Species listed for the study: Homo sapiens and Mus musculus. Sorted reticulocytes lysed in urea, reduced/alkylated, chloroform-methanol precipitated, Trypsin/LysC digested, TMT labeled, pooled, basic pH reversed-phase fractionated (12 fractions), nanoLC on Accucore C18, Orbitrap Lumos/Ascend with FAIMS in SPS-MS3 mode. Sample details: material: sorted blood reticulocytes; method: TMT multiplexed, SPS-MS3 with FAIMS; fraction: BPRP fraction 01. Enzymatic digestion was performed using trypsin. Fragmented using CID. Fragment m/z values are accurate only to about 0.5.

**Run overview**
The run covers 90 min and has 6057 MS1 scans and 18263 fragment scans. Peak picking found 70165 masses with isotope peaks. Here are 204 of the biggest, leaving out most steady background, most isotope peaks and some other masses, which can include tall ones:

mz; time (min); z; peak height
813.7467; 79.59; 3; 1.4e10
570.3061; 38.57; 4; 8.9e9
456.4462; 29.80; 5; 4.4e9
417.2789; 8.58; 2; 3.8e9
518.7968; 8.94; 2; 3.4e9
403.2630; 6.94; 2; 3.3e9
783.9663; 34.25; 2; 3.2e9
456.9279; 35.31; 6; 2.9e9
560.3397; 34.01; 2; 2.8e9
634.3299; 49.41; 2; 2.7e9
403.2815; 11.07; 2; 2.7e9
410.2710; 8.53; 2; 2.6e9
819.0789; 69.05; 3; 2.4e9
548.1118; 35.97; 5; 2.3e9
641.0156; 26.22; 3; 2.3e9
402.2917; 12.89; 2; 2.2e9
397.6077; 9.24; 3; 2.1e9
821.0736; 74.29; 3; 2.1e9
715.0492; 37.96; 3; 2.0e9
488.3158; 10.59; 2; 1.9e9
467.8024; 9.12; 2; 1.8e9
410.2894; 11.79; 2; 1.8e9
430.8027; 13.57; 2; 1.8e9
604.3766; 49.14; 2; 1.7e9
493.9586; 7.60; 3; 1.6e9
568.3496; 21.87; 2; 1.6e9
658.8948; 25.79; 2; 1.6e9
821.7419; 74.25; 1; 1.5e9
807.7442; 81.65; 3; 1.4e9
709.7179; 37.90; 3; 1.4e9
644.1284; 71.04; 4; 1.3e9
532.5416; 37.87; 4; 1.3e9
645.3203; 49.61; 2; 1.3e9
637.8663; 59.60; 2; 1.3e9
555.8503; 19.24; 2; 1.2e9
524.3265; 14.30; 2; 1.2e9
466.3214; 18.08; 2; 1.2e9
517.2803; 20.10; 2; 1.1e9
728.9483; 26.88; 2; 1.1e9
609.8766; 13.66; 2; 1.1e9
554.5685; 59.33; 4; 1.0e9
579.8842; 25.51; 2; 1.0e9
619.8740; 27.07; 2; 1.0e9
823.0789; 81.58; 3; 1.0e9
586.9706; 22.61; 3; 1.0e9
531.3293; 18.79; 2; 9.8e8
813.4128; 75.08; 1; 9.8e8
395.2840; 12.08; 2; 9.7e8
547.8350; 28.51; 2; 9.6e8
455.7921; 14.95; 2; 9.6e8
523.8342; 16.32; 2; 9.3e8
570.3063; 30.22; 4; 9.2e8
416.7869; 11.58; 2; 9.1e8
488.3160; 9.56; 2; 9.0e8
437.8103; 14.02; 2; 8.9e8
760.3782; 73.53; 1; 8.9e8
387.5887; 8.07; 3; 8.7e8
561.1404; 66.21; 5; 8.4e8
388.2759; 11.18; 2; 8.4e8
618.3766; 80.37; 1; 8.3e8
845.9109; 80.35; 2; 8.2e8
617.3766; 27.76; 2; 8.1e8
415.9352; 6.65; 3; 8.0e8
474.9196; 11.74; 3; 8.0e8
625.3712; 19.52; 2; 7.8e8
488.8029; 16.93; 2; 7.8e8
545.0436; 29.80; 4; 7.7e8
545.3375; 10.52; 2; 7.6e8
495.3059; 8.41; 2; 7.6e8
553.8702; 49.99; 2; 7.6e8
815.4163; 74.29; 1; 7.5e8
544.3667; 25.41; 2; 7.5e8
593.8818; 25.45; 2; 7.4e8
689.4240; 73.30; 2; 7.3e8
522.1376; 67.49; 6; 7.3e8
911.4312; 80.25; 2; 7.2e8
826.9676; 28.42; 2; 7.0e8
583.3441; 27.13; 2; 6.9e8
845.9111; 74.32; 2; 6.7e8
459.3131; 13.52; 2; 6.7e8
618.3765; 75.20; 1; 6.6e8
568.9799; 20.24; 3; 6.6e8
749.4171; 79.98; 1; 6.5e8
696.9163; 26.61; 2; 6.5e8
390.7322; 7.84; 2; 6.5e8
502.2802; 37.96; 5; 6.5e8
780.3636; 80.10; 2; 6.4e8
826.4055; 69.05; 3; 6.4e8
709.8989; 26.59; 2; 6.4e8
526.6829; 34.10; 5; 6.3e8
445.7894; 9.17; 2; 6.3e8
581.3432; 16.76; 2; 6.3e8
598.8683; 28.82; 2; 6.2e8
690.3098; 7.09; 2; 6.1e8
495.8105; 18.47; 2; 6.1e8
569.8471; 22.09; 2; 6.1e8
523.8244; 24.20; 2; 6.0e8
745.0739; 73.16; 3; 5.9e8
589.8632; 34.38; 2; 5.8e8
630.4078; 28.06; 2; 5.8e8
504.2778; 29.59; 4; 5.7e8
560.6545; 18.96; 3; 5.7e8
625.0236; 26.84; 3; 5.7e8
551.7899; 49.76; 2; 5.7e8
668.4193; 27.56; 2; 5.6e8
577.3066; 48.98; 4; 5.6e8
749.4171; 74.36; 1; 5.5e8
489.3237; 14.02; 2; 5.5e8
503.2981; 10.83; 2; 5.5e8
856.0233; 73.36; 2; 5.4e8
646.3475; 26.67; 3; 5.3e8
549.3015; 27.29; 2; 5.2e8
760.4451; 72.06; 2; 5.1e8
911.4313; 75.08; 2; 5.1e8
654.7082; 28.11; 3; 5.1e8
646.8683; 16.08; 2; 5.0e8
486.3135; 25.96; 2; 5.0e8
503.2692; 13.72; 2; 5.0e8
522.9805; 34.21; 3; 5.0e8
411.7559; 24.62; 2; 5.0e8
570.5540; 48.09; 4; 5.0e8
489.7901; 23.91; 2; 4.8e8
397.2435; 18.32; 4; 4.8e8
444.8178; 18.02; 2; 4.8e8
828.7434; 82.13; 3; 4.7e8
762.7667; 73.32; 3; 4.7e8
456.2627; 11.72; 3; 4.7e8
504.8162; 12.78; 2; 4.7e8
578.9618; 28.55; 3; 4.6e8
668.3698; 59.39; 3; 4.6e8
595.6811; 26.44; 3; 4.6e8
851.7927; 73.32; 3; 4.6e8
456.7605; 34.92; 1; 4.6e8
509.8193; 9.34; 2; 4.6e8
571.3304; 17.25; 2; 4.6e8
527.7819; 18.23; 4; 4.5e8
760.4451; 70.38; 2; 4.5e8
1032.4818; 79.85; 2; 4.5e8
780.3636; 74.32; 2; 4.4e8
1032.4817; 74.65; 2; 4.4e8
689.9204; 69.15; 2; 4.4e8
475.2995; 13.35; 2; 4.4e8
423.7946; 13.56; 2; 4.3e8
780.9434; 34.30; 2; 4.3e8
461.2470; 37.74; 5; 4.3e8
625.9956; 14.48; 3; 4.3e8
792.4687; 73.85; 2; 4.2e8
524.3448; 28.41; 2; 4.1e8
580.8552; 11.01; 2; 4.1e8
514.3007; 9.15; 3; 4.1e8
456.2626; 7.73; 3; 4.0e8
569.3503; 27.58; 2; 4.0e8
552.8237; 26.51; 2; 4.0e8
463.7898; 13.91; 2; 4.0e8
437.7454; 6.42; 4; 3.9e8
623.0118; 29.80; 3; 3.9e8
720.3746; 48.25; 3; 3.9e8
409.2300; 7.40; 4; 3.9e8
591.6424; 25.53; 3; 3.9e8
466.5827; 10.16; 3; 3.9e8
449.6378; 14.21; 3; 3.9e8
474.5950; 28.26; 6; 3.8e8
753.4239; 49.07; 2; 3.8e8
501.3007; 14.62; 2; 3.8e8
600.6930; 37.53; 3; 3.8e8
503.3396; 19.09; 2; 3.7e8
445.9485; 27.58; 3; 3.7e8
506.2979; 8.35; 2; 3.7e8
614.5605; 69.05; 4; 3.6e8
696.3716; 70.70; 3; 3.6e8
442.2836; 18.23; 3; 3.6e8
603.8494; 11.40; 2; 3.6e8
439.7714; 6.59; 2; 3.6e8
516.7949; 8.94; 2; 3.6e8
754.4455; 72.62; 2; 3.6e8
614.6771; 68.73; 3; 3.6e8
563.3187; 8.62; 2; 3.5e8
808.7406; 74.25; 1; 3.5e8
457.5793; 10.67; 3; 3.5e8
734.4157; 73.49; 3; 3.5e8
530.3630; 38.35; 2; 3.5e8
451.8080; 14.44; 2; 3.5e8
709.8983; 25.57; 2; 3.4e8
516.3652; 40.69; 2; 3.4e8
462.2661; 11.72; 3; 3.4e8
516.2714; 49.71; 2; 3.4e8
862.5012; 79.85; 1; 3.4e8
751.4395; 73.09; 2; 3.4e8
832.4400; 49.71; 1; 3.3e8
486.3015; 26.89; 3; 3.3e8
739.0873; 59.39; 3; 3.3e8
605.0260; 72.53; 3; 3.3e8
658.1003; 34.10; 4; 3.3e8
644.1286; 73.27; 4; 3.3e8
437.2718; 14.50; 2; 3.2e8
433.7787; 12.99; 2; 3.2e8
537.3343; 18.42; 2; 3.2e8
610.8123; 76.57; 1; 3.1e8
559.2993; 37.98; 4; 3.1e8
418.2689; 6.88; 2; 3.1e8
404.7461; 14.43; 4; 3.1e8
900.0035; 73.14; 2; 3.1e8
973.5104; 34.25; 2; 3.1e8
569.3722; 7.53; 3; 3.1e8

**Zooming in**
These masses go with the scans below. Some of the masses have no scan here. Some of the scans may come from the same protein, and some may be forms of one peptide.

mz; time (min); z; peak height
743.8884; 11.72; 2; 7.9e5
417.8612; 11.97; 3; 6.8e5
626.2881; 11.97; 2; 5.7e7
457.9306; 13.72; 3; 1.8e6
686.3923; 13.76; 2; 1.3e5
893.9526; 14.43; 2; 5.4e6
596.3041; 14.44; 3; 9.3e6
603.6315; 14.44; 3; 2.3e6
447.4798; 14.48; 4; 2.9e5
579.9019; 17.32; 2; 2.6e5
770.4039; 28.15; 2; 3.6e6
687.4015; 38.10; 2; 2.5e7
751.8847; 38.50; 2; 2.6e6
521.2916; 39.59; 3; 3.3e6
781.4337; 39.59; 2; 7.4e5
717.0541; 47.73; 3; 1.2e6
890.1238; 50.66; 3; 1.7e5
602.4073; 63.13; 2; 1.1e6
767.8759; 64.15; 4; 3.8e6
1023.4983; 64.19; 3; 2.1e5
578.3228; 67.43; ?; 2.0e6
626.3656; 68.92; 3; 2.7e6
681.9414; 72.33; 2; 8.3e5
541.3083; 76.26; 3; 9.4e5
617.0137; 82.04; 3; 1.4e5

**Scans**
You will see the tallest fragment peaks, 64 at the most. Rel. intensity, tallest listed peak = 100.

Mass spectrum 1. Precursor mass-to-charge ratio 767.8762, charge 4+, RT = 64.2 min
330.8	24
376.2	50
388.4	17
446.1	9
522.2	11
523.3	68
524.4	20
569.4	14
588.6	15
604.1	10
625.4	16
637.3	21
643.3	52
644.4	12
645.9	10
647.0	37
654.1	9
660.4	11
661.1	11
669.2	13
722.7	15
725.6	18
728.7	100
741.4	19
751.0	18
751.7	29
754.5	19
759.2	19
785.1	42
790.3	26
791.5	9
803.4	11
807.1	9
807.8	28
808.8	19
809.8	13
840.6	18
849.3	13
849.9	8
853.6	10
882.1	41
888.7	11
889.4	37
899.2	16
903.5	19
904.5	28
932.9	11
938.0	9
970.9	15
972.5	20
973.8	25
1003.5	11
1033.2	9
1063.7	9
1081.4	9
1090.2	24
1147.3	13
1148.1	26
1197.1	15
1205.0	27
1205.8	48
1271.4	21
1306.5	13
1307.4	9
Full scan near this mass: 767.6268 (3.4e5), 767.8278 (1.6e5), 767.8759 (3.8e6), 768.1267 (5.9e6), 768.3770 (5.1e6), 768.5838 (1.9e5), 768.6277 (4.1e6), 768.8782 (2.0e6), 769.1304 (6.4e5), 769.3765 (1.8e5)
Ions assigned: 330.8 (y3++), 376.2 (y1+), 388.4 (y4++), 523.3 (y2+), 524.4 (y2+ iso1), 643.3 (b4+), 644.4 (b4+ iso1), 647.0 (y9++), 660.4 (y3+), 728.7 (y10++), 751.0 (b11++), 785.1 (y11++), 807.8 (b12++), 853.6 (y12++), 882.1 (y13++), 903.5 (b6+), 932.9 (b14++), 1003.5 (y15++), 1090.2 (b17++), 1271.4 (y19++), 1306.5 (b9+), 1307.4 (b9+ iso1)
Peptide call: (tmt)-QAVDFLC(cam)NEGHIYSTVDDDHFK(tmt)
Assignment confidence: confident, 99%
From: Replication protein A 32 kDa subunit (Rpa2, Q62193)

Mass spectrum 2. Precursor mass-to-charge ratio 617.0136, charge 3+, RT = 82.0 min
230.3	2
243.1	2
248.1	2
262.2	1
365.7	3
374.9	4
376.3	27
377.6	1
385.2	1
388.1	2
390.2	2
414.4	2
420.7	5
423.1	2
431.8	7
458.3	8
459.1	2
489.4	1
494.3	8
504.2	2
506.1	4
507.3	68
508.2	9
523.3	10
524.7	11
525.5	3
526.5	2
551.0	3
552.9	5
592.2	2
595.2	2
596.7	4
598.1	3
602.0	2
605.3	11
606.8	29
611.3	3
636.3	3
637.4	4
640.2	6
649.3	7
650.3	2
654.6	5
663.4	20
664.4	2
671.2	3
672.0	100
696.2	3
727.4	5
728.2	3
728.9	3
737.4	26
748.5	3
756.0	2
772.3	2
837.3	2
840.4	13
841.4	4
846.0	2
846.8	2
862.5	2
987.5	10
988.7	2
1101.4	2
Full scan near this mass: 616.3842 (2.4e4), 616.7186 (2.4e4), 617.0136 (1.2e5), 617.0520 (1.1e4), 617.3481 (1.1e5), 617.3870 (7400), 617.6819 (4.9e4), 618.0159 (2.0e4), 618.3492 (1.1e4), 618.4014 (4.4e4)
Ions assigned: 374.9 (y4++), 376.3 (y1+), 420.7 (b6++), 431.8 (y5++), 458.3 (b2+), 459.1 (b2+ iso1), 494.3 (b7++), 507.3 (y2+), 508.2 (y2+ iso1), 606.8 (b9-H2O++ or b9-NH3++), 663.4 (b10-H2O++ or b10-NH3++), 672.0 (b10++), 727.4 (b5+), 737.4 (b11++), 748.5 (y4+), 840.4 (b6+), 841.4 (b6+ iso1), 987.5 (b7+), 988.7 (b7+ iso1)
Peptide call: (tmt)-DLPGDLFNQLMK(tmt)
Assignment confidence: confident, 99%
From: Trafficking protein particle complex subunit 13 (Trappc13, Q3TIR1)

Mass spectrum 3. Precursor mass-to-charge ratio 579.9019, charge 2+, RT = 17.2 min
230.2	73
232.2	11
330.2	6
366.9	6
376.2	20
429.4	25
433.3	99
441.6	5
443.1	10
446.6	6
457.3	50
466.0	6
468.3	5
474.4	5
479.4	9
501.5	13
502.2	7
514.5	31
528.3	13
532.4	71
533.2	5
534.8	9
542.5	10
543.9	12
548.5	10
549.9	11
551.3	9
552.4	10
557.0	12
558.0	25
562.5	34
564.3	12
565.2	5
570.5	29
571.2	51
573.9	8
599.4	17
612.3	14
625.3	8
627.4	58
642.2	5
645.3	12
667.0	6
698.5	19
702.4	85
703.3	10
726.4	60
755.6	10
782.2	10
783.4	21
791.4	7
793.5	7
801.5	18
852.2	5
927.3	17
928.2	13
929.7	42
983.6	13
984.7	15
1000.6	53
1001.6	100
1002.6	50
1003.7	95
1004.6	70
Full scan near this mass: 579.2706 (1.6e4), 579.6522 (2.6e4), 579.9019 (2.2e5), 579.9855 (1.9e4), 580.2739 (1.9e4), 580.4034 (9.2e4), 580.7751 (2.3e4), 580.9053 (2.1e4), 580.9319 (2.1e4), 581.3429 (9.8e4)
Ions assigned: 330.2 (a1+), 376.2 (y1+), 429.4 (a2+), 433.3 (y2+), 457.3 (b2+), 514.5 (b3+), 532.4 (y3+), 571.2 (precursor-H2O++), 599.4 (a4+), 627.4 (b4+), 645.3 (y4+), 698.5 (a5+), 702.4 (y5+), 703.3 (y5+ iso1), 726.4 (b5+), 783.4 (b6+), 801.5 (y6+)
Peptide call: K(tmt)VGIVGK(tmt)
Assignment confidence: probable, 90%
From: Large ribosomal subunit protein eL43 (Rpl37a, P61514)

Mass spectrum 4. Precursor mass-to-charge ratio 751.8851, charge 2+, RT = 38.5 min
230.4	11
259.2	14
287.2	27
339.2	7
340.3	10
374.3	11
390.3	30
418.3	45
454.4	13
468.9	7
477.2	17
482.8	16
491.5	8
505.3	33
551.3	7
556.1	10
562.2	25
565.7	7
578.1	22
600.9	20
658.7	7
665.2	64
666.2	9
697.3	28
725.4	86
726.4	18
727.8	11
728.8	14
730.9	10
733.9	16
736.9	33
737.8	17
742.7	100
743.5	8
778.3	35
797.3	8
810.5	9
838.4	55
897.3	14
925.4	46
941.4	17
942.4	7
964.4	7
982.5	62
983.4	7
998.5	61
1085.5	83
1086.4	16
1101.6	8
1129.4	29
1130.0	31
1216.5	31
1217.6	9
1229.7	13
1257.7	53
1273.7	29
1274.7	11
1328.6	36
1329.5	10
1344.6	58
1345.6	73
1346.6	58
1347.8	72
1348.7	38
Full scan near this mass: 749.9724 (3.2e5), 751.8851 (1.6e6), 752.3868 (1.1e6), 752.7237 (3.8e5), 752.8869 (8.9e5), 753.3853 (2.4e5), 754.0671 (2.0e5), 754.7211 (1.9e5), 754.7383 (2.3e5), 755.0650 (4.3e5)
Ions assigned: 259.2 (a1+), 287.2 (b1+), 374.3 (y3+), 390.3 (a2+), 418.3 (b2+), 477.2 (a3+), 505.3 (b3+), 562.2 (b4+), 578.1 (y5+), 665.2 (y6+), 666.2 (y6+ iso1), 697.3 (a5+), 725.4 (b5+), 726.4 (b5+ iso1), 742.7 (precursor-H2O++), 778.3 (y7+), 838.4 (b6+), 925.4 (b7+), 941.4 (y8+), 942.4 (y8+ iso1), 964.4 (b8-H2O+), 982.5 (b8+), 983.4 (b8+ iso1), 998.5 (y9+), 1085.5 (y10+), 1086.4 (y10+ iso1), 1101.6 (a9+), 1129.4 (b9+), 1216.5 (y11+), 1217.6 (y11+ iso1), 1257.7 (b10+), 1328.6 (b11+), 1329.5 (b11+ iso1)
Peptide call: (tmt)-GMSGYLSGFQAR
Assignment confidence: confident, 99%
From: Intersectin-2 (Itsn2, Q9Z0R6)

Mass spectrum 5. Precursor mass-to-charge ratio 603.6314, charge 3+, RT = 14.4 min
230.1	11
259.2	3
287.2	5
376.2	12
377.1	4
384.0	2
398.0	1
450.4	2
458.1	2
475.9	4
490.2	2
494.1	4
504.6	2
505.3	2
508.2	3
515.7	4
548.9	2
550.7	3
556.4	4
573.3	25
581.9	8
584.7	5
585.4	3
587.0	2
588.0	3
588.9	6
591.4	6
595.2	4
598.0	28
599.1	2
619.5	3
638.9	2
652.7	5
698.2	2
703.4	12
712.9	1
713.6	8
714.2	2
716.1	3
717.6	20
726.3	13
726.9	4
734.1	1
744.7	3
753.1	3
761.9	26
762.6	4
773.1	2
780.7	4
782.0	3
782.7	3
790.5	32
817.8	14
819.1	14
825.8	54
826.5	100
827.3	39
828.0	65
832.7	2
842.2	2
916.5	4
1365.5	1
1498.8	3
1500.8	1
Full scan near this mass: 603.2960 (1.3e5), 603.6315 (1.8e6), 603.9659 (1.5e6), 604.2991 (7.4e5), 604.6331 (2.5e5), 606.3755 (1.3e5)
Ions assigned: none made
Peptide call: unknown

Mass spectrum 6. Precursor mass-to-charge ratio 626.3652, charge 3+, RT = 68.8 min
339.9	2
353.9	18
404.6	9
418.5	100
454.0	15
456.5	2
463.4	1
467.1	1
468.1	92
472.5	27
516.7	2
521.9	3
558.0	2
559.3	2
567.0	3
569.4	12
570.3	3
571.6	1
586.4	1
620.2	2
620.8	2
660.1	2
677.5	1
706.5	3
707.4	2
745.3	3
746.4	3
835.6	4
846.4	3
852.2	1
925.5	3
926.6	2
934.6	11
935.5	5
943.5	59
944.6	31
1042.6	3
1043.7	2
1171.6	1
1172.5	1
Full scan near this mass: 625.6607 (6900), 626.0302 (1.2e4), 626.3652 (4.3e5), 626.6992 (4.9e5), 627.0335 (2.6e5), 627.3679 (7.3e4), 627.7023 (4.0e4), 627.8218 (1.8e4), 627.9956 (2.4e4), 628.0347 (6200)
Ions assigned: 353.9 (b4++), 418.5 (b5++), 468.1 (b6++), 472.5 (y8++), 521.9 (y9++), 559.3 (y4+), 567.0 (b8++), 569.4 (b3+), 570.3 (b3+ iso1), 706.5 (b4+), 745.3 (y6+), 835.6 (b5+), 846.4 (y7+), 925.5 (y8-H2O+), 926.6 (y8-H2O+ iso1), 934.6 (b6+), 935.5 (b6+ iso1), 943.5 (y8+), 944.6 (y8+ iso1), 1042.6 (y9+), 1043.7 (y9+ iso1), 1171.6 (y10+)
Peptide call: (tmt)-LLLHEVPTGEVWVR
Assignment confidence: confident, 99%
From: Intersectin-2 (Itsn2, Q9Z0R6)

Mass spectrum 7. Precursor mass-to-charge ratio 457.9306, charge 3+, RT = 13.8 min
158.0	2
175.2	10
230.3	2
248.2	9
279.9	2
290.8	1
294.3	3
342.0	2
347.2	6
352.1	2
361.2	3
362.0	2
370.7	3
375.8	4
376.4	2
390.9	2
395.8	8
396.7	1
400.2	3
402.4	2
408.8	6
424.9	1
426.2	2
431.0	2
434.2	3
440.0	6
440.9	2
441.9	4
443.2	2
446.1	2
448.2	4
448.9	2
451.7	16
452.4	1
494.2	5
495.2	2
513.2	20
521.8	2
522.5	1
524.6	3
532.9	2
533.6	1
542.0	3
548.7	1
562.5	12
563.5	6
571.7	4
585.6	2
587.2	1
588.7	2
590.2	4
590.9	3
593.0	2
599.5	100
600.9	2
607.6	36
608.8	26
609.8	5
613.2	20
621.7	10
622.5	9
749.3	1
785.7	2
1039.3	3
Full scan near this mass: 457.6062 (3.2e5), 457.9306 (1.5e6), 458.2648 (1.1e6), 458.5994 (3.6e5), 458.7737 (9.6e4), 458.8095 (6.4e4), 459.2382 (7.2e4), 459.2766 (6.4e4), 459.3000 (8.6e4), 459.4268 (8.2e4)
Ions assigned: 175.2 (y1+), 294.3 (b1++), 347.2 (y3+), 375.8 (b2++), 440.0 (b3++), 494.2 (y4+), 495.2 (y4+ iso1), 513.2 (b4++), 542.0 (b5++), 599.5 (b6++)
Peptide call: (tmt)-K(tmt)YQFGDR
Assignment confidence: confident, 98%
From: RIKEN cDNA 2700097O09 gene (2700097O09Rik, Q6PGK3)

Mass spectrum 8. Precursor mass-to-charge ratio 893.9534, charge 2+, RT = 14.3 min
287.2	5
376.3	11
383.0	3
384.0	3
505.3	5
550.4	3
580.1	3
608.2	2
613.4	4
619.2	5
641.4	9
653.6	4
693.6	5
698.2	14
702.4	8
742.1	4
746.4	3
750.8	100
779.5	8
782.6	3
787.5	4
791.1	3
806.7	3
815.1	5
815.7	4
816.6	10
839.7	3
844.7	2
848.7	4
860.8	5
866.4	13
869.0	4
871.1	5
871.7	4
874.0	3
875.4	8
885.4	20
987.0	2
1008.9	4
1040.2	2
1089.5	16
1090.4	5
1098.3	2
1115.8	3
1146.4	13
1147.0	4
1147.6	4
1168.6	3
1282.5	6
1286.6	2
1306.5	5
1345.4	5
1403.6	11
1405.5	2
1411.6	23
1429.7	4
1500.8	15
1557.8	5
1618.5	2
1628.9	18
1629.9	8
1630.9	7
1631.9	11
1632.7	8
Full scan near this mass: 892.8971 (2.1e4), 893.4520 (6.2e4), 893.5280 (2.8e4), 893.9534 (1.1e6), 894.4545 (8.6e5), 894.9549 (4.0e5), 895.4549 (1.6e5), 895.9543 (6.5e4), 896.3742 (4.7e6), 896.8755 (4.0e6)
Ions assigned: 287.2 (b1+), 376.3 (y1+), 505.3 (y2+), 613.4 (a4+), 619.2 (y3+), 641.4 (b4+), 698.2 (b5+), 702.4 (y10++), 750.8 (y11++), 779.5 (y4+), 866.4 (a7+), 875.4 (y5-H2O+), 1089.5 (y7+), 1090.4 (y7+ iso1), 1146.4 (y8+), 1168.6 (b9+), 1282.5 (b10+), 1306.5 (y9+), 1403.6 (y10+), 1411.6 (b11+), 1500.8 (y11+)
Peptide call: (tmt)-GPPC(cam)GPVNC(cam)NEK(tmt)
Assignment confidence: confident, 99%
From: Proteasome activator complex subunit 1 (Psme1, P97371)

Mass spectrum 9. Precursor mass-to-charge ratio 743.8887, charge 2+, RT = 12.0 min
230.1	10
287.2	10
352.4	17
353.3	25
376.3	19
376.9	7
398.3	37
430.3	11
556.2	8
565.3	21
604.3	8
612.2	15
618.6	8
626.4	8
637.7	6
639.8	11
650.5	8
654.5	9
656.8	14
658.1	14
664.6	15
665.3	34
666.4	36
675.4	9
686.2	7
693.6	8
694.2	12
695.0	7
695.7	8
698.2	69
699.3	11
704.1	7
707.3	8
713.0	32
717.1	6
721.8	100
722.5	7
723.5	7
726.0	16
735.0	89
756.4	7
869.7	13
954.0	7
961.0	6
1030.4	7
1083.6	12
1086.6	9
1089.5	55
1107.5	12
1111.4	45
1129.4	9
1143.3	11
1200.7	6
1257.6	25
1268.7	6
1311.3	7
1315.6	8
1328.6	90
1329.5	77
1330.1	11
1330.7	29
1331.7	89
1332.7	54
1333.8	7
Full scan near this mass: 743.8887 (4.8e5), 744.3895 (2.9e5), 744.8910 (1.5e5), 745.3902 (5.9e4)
Ions assigned: 287.2 (b1+), 376.3 (y1+), 430.3 (a4+), 735.0 (precursor-H2O++), 756.4 (y4+), 869.7 (y5+), 1086.6 (y7+), 1111.4 (b9+), 1143.3 (y8+), 1200.7 (y9+)
Peptide call: (tmt)-GGGGC(cam)LTQEK(tmt) + a sodium ion in place of a proton (+21.982 Da) (site open)
Assignment confidence: possible, 40%
From: Ribose-5-phosphate isomerase (Rpia, P47968), if the peptide is right

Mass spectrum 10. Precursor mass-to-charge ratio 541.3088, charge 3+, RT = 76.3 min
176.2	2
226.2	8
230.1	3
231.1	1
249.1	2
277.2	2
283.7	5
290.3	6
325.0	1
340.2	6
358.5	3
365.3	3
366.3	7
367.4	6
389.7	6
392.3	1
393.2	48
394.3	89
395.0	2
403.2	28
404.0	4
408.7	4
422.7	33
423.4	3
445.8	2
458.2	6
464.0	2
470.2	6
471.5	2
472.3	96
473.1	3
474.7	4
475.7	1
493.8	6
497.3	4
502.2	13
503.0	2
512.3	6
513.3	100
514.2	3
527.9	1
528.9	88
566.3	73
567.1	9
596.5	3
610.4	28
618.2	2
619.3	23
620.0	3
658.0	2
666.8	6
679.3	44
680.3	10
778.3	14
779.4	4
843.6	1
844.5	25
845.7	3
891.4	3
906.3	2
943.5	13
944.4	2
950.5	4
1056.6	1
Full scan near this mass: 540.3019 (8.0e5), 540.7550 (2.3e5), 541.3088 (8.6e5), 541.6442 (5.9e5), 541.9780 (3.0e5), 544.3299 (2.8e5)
Ions assigned: 283.7 (y4++), 290.3 (y2+), 340.2 (y5++), 389.7 (y6++), 403.2 (y3+), 404.0 (y3+ iso1), 422.7 (b5++), 472.3 (b6++ or b2+), 502.2 (y8++), 528.9 (b7++), 566.3 (y4+), 567.1 (y4+ iso1), 610.4 (b8++), 619.3 (b3+), 658.0 (b9-H2O++), 679.3 (y5+), 680.3 (y5+ iso1), 778.3 (y6+), 779.4 (y6+ iso1), 844.5 (b5+), 845.7 (b5+ iso1), 943.5 (b6+), 944.4 (b6+ iso1), 1056.6 (b7+)
Peptide call: (tmt)-LEFPQVLYLDR
Assignment confidence: confident, 99%
From: Ubiquitin carboxyl-terminal hydrolase 25 (Usp25, P57080)

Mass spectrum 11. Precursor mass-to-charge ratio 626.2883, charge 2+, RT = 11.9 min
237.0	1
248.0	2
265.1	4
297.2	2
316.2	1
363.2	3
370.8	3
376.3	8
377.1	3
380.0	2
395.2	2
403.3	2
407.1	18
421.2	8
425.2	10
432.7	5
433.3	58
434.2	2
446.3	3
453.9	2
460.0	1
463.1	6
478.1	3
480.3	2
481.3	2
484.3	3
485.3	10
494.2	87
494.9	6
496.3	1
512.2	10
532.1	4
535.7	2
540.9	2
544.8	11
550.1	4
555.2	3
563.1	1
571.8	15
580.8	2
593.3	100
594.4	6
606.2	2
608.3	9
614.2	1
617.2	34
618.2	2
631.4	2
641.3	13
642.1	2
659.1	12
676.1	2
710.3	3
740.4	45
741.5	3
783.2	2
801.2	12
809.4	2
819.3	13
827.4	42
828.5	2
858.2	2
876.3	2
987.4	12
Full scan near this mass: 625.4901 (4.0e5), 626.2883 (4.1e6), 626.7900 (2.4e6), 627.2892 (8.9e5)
Ions assigned: 265.1 (b2+), 370.8 (y4++), 376.3 (y1+), 407.1 (b3-H2O+), 425.2 (b3+), 433.3 (y2+), 434.2 (y2+ iso1), 485.3 (y6-H2O++), 494.2 (y6++), 512.2 (b4+), 544.8 (y7++), 593.3 (y3+), 594.4 (y3+ iso1), 617.2 (precursor-H2O++), 641.3 (b5-H2O+), 659.1 (b5+), 740.4 (y4+), 741.5 (y4+ iso1), 801.2 (b6-H2O+), 809.4 (y5-H2O+), 819.3 (b6+), 827.4 (y5+), 828.5 (y5+ iso1), 876.3 (b7+), 987.4 (y6+)
Peptide call: YTC(cam)SFC(cam)GK(tmt)
Assignment confidence: confident, 99%
From: Large ribosomal subunit protein eL43 (Rpl37a, P61514) (or a close relative)

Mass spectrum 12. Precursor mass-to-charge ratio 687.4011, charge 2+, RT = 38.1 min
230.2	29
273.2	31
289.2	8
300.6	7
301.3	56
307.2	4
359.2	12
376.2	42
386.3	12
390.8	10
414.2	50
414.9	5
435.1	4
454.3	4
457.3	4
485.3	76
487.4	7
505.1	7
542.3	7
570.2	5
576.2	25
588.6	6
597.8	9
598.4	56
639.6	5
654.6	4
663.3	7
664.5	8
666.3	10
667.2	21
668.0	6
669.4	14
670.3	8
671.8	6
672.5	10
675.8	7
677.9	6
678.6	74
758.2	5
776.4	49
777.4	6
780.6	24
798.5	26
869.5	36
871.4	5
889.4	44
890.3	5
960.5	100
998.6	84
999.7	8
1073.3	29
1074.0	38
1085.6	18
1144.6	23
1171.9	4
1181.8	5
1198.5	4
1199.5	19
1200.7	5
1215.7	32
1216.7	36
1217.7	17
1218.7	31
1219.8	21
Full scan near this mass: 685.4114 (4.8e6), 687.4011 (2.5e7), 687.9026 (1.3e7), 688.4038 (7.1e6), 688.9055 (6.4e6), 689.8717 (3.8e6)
Ions assigned: 273.2 (a1+), 289.2 (y2+), 301.3 (b1+), 359.2 (y3-NH3+), 376.2 (y3+), 386.3 (a2+), 414.2 (b2+), 457.3 (a3+), 485.3 (b3+), 505.1 (y4+), 576.2 (y5+), 598.4 (b4+), 678.6 (precursor-H2O++), 776.4 (y7+), 777.4 (y7+ iso1), 780.6 (b6-H2O+), 798.5 (b6+), 869.5 (b7+), 871.4 (y8-H2O+), 889.4 (y8+), 890.3 (y8+ iso1), 960.5 (y9+), 998.6 (b8+), 999.7 (b8+ iso1), 1085.6 (b9+), 1181.8 (b10-H2O+), 1199.5 (b10+), 1200.7 (b10+ iso1)
Peptide call: (tmt)-AIALSLAESNR
Assignment confidence: confident, 99%
From: Ubiquitin carboxyl-terminal hydrolase 25 (Usp25, P57080)

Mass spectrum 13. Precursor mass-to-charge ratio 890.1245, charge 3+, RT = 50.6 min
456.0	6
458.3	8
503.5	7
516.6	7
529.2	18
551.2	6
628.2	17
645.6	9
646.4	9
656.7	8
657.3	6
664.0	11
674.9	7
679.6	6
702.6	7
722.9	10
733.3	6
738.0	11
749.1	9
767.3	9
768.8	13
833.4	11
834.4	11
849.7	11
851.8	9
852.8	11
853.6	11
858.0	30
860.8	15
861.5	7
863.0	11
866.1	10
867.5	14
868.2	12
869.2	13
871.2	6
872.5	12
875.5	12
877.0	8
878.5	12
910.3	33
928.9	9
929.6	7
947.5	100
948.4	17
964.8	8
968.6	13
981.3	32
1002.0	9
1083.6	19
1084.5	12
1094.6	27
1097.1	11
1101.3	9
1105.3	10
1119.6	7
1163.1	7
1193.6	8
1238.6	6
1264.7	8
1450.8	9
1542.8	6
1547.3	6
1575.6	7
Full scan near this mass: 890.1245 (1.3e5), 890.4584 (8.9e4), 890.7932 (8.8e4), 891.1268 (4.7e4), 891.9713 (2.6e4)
Ions assigned: 456.0 (y8++), 733.3 (b5+), 861.5 (y17++), 910.3 (y8+), 929.6 (b7-H2O+), 947.5 (b7+), 948.4 (b7+ iso1), 968.6 (y19++), 981.3 (y9+), 1083.6 (b20++), 1094.6 (y10+), 1105.3 (y22++), 1193.6 (y11+), 1238.6 (b23-H2O++), 1264.7 (y12+), 1450.8 (y14+)
Peptide call: (tmt)-MVTGDTLPSSGEAVLAGHNVAQER
Assignment confidence: confident, 99%
From: ATP-binding cassette sub-family A member 7 (Abca7, Q91V24)

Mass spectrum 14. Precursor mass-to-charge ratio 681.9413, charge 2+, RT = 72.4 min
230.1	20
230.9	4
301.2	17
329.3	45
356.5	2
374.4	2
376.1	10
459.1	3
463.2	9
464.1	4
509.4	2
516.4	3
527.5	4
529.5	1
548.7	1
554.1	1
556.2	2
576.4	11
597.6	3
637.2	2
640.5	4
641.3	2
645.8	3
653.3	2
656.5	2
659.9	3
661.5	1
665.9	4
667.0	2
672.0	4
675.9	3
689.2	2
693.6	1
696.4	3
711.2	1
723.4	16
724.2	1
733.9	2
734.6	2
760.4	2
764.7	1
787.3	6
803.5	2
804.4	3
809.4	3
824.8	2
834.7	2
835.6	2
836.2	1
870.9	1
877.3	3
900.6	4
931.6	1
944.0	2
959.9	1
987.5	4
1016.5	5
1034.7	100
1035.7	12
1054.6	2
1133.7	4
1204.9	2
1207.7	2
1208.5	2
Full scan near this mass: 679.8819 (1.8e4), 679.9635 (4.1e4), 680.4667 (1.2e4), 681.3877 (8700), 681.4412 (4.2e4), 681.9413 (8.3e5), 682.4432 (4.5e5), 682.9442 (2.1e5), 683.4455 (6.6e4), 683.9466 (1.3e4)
Ions assigned: 301.2 (a1+), 329.3 (b1+), 376.1 (y1+), 463.2 (y2+), 464.1 (y2+ iso1), 509.4 (b3-H2O+), 527.5 (b3+), 576.4 (y3+), 640.5 (b4+), 723.4 (y4+), 724.2 (y4+ iso1), 900.6 (b6+), 987.5 (b7+), 1034.7 (y7+), 1035.7 (y7+ iso1)
Peptide call: (tmt)-VPTIFLSK(tmt)
Assignment confidence: confident, 99%
From: Phosphofurin acidic cluster sorting protein 1 (Pacs1, Q8K212)

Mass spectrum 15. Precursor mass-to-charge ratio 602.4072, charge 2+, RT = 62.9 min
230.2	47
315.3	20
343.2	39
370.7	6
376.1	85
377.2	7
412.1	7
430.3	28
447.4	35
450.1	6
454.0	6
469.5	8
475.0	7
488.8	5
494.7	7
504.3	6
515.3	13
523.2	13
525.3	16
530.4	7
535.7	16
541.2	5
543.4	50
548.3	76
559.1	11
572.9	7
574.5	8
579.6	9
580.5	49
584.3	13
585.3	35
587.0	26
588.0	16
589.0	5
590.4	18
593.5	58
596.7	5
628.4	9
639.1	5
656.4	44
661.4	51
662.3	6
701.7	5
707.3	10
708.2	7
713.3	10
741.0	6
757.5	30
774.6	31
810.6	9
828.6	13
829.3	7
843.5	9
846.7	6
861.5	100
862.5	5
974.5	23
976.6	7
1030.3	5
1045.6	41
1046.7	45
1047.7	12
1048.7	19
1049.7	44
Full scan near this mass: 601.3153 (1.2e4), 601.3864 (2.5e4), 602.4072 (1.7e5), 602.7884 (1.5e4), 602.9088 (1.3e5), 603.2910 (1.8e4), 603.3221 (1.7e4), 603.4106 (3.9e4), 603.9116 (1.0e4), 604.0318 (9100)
Ions assigned: 315.3 (a1+), 343.2 (b1+), 376.1 (y1+), 377.2 (y1+ iso1), 412.1 (b2-H2O+), 430.3 (b2+), 447.4 (y2+), 515.3 (a3+), 525.3 (b3-H2O+), 543.4 (b3+), 593.5 (precursor-H2O++), 661.4 (y4+), 662.3 (y4+ iso1), 757.5 (b5+), 774.6 (y5+), 810.6 (b6-H2O+), 828.6 (b6+), 843.5 (y6-H2O+), 861.5 (y6+), 862.5 (y6+ iso1)
Peptide call: (tmt)-LSLTLAK(tmt)
Assignment confidence: possible, 50%
From: HAUS augmin-like complex subunit 4 (Haus4, Q8BFT2) (or a close relative), if the peptide is right

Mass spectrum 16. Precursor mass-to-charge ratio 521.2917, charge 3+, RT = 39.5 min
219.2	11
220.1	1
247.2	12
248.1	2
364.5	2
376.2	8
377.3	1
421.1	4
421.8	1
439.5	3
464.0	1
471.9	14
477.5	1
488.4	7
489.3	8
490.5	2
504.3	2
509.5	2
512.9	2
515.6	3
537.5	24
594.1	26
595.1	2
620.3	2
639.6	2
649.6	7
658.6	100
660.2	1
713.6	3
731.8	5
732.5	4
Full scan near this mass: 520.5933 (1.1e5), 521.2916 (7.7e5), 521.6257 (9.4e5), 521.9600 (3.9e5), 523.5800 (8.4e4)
Ions assigned: 219.2 (a2+), 247.2 (b2+), 421.1 (y5++), 471.9 (y6++), 489.3 (b4+), 490.5 (b4+ iso1), 537.5 (y7++), 594.1 (y8++ or b10++), 620.3 (b5+), 658.6 (y9++), 731.8 (y10++)
Peptide call: VFELMTNLHTK(tmt)
Assignment confidence: confident, 99%
From: Proteasome activator complex subunit 1 (Psme1, P97371)

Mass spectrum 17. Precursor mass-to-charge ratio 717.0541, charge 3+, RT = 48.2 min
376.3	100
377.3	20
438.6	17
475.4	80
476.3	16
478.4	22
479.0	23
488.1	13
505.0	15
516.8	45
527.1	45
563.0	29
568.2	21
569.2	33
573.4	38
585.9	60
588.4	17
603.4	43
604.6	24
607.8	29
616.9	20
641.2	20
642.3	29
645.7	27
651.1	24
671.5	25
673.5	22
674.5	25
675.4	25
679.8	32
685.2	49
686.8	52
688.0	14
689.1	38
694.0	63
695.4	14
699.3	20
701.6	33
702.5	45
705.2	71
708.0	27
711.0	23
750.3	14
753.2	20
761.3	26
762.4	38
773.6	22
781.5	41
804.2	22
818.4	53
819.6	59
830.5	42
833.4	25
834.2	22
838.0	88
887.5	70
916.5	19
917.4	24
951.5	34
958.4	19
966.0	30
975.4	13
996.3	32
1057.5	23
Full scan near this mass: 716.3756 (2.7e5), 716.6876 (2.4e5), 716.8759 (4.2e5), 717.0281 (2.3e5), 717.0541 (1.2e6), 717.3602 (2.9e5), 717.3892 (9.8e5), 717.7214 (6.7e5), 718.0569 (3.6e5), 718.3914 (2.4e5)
Ions assigned: 376.3 (y1+), 377.3 (y1+ iso1), 475.4 (y2+), 476.3 (y2+ iso1), 516.8 (b8++), 573.4 (b9++), 588.4 (y3+), 616.9 (b10++), 689.1 (b12++), 702.5 (y5+), 753.2 (b14++), 773.6 (y6+), 781.5 (b15++), 830.5 (y7+), 838.0 (b16++), 887.5 (b17++), 975.4 (b7+)
Peptide call: (tmt)-MFSHDGAGLSSGAGGLVK(tmt)
Assignment confidence: confident, 99%
From: Rapamycin-insensitive companion of mTOR (Rictor, Q6QI06)

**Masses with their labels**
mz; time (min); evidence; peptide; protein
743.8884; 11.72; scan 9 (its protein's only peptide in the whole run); (tmt)-GGGGC(cam)LTQEK(tmt) plus a sodium ion in place of a proton (+21.982 Da), site not determined (only a guess); Rpia, if the peptide is right (rests on one peptide)
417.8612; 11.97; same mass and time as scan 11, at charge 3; YTC(cam)SFC(cam)GK(tmt); Rpl37a (or a close relative)
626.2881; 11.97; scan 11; YTC(cam)SFC(cam)GK(tmt); Rpl37a (or a close relative)
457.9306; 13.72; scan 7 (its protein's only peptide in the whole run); (tmt)-K(tmt)YQFGDR; RIKEN cDNA 2700097O09 gene (Q6PGK3) (rests on one peptide)
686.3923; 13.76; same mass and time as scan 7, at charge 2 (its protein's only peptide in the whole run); (tmt)-K(tmt)YQFGDR; RIKEN cDNA 2700097O09 gene (Q6PGK3) (rests on one peptide)
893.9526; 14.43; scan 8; (tmt)-GPPC(cam)GPVNC(cam)NEK(tmt); Psme1
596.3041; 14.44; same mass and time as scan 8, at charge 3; (tmt)-GPPC(cam)GPVNC(cam)NEK(tmt); Psme1
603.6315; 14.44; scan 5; unknown; -
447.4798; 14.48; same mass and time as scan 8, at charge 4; (tmt)-GPPC(cam)GPVNC(cam)NEK(tmt); Psme1
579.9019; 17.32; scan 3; K(tmt)VGIVGK(tmt); Rpl37a
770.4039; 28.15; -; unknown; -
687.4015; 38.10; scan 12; (tmt)-AIALSLAESNR; Usp25
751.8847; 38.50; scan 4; (tmt)-GMSGYLSGFQAR; Itsn2
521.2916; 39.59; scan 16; VFELMTNLHTK(tmt); Psme1
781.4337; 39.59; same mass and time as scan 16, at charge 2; VFELMTNLHTK(tmt); Psme1
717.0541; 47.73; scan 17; (tmt)-MFSHDGAGLSSGAGGLVK(tmt); Rictor
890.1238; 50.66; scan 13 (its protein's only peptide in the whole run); (tmt)-MVTGDTLPSSGEAVLAGHNVAQER; Abca7 (rests on one peptide)
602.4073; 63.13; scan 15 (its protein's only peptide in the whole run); (tmt)-LSLTLAK(tmt) (only a guess); Haus4 (or a close relative), if the peptide is right (rests on one peptide)
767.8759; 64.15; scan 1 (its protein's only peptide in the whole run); (tmt)-QAVDFLC(cam)NEGHIYSTVDDDHFK(tmt); Rpa2 (rests on one peptide)
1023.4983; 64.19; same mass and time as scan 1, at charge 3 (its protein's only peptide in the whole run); (tmt)-QAVDFLC(cam)NEGHIYSTVDDDHFK(tmt); Rpa2 (rests on one peptide)
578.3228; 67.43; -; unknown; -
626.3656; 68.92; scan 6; (tmt)-LLLHEVPTGEVWVR; Itsn2
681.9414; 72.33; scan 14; (tmt)-VPTIFLSK(tmt); Pacs1
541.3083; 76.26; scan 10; (tmt)-LEFPQVLYLDR; Usp25
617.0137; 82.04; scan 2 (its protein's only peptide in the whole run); (tmt)-DLPGDLFNQLMK(tmt); Trappc13 (rests on one peptide)

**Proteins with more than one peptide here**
- Scans 3 and 11: 2 peptides of Large ribosomal subunit protein eL43 (Rpl37a, P61514). These scans cover residues 7-13 and 37-44 of its 92 residues. 1 of the peptides could also come from a close relative.
- Scans 4 and 6: 2 peptides of Intersectin-2 (Itsn2, Q9Z0R6). These scans cover residues 259-270 and 1634-1647 of its 1659 residues.
- Scans 8 and 16: 2 peptides of Proteasome activator complex subunit 1 (Psme1, P97371). These scans cover residues 98-109 and 156-166 of its 249 residues.
- Scans 10 and 12: 2 peptides of Ubiquitin carboxyl-terminal hydrolase 25 (Usp25, P57080). These scans cover residues 105-115 and 393-403 of its 1055 residues.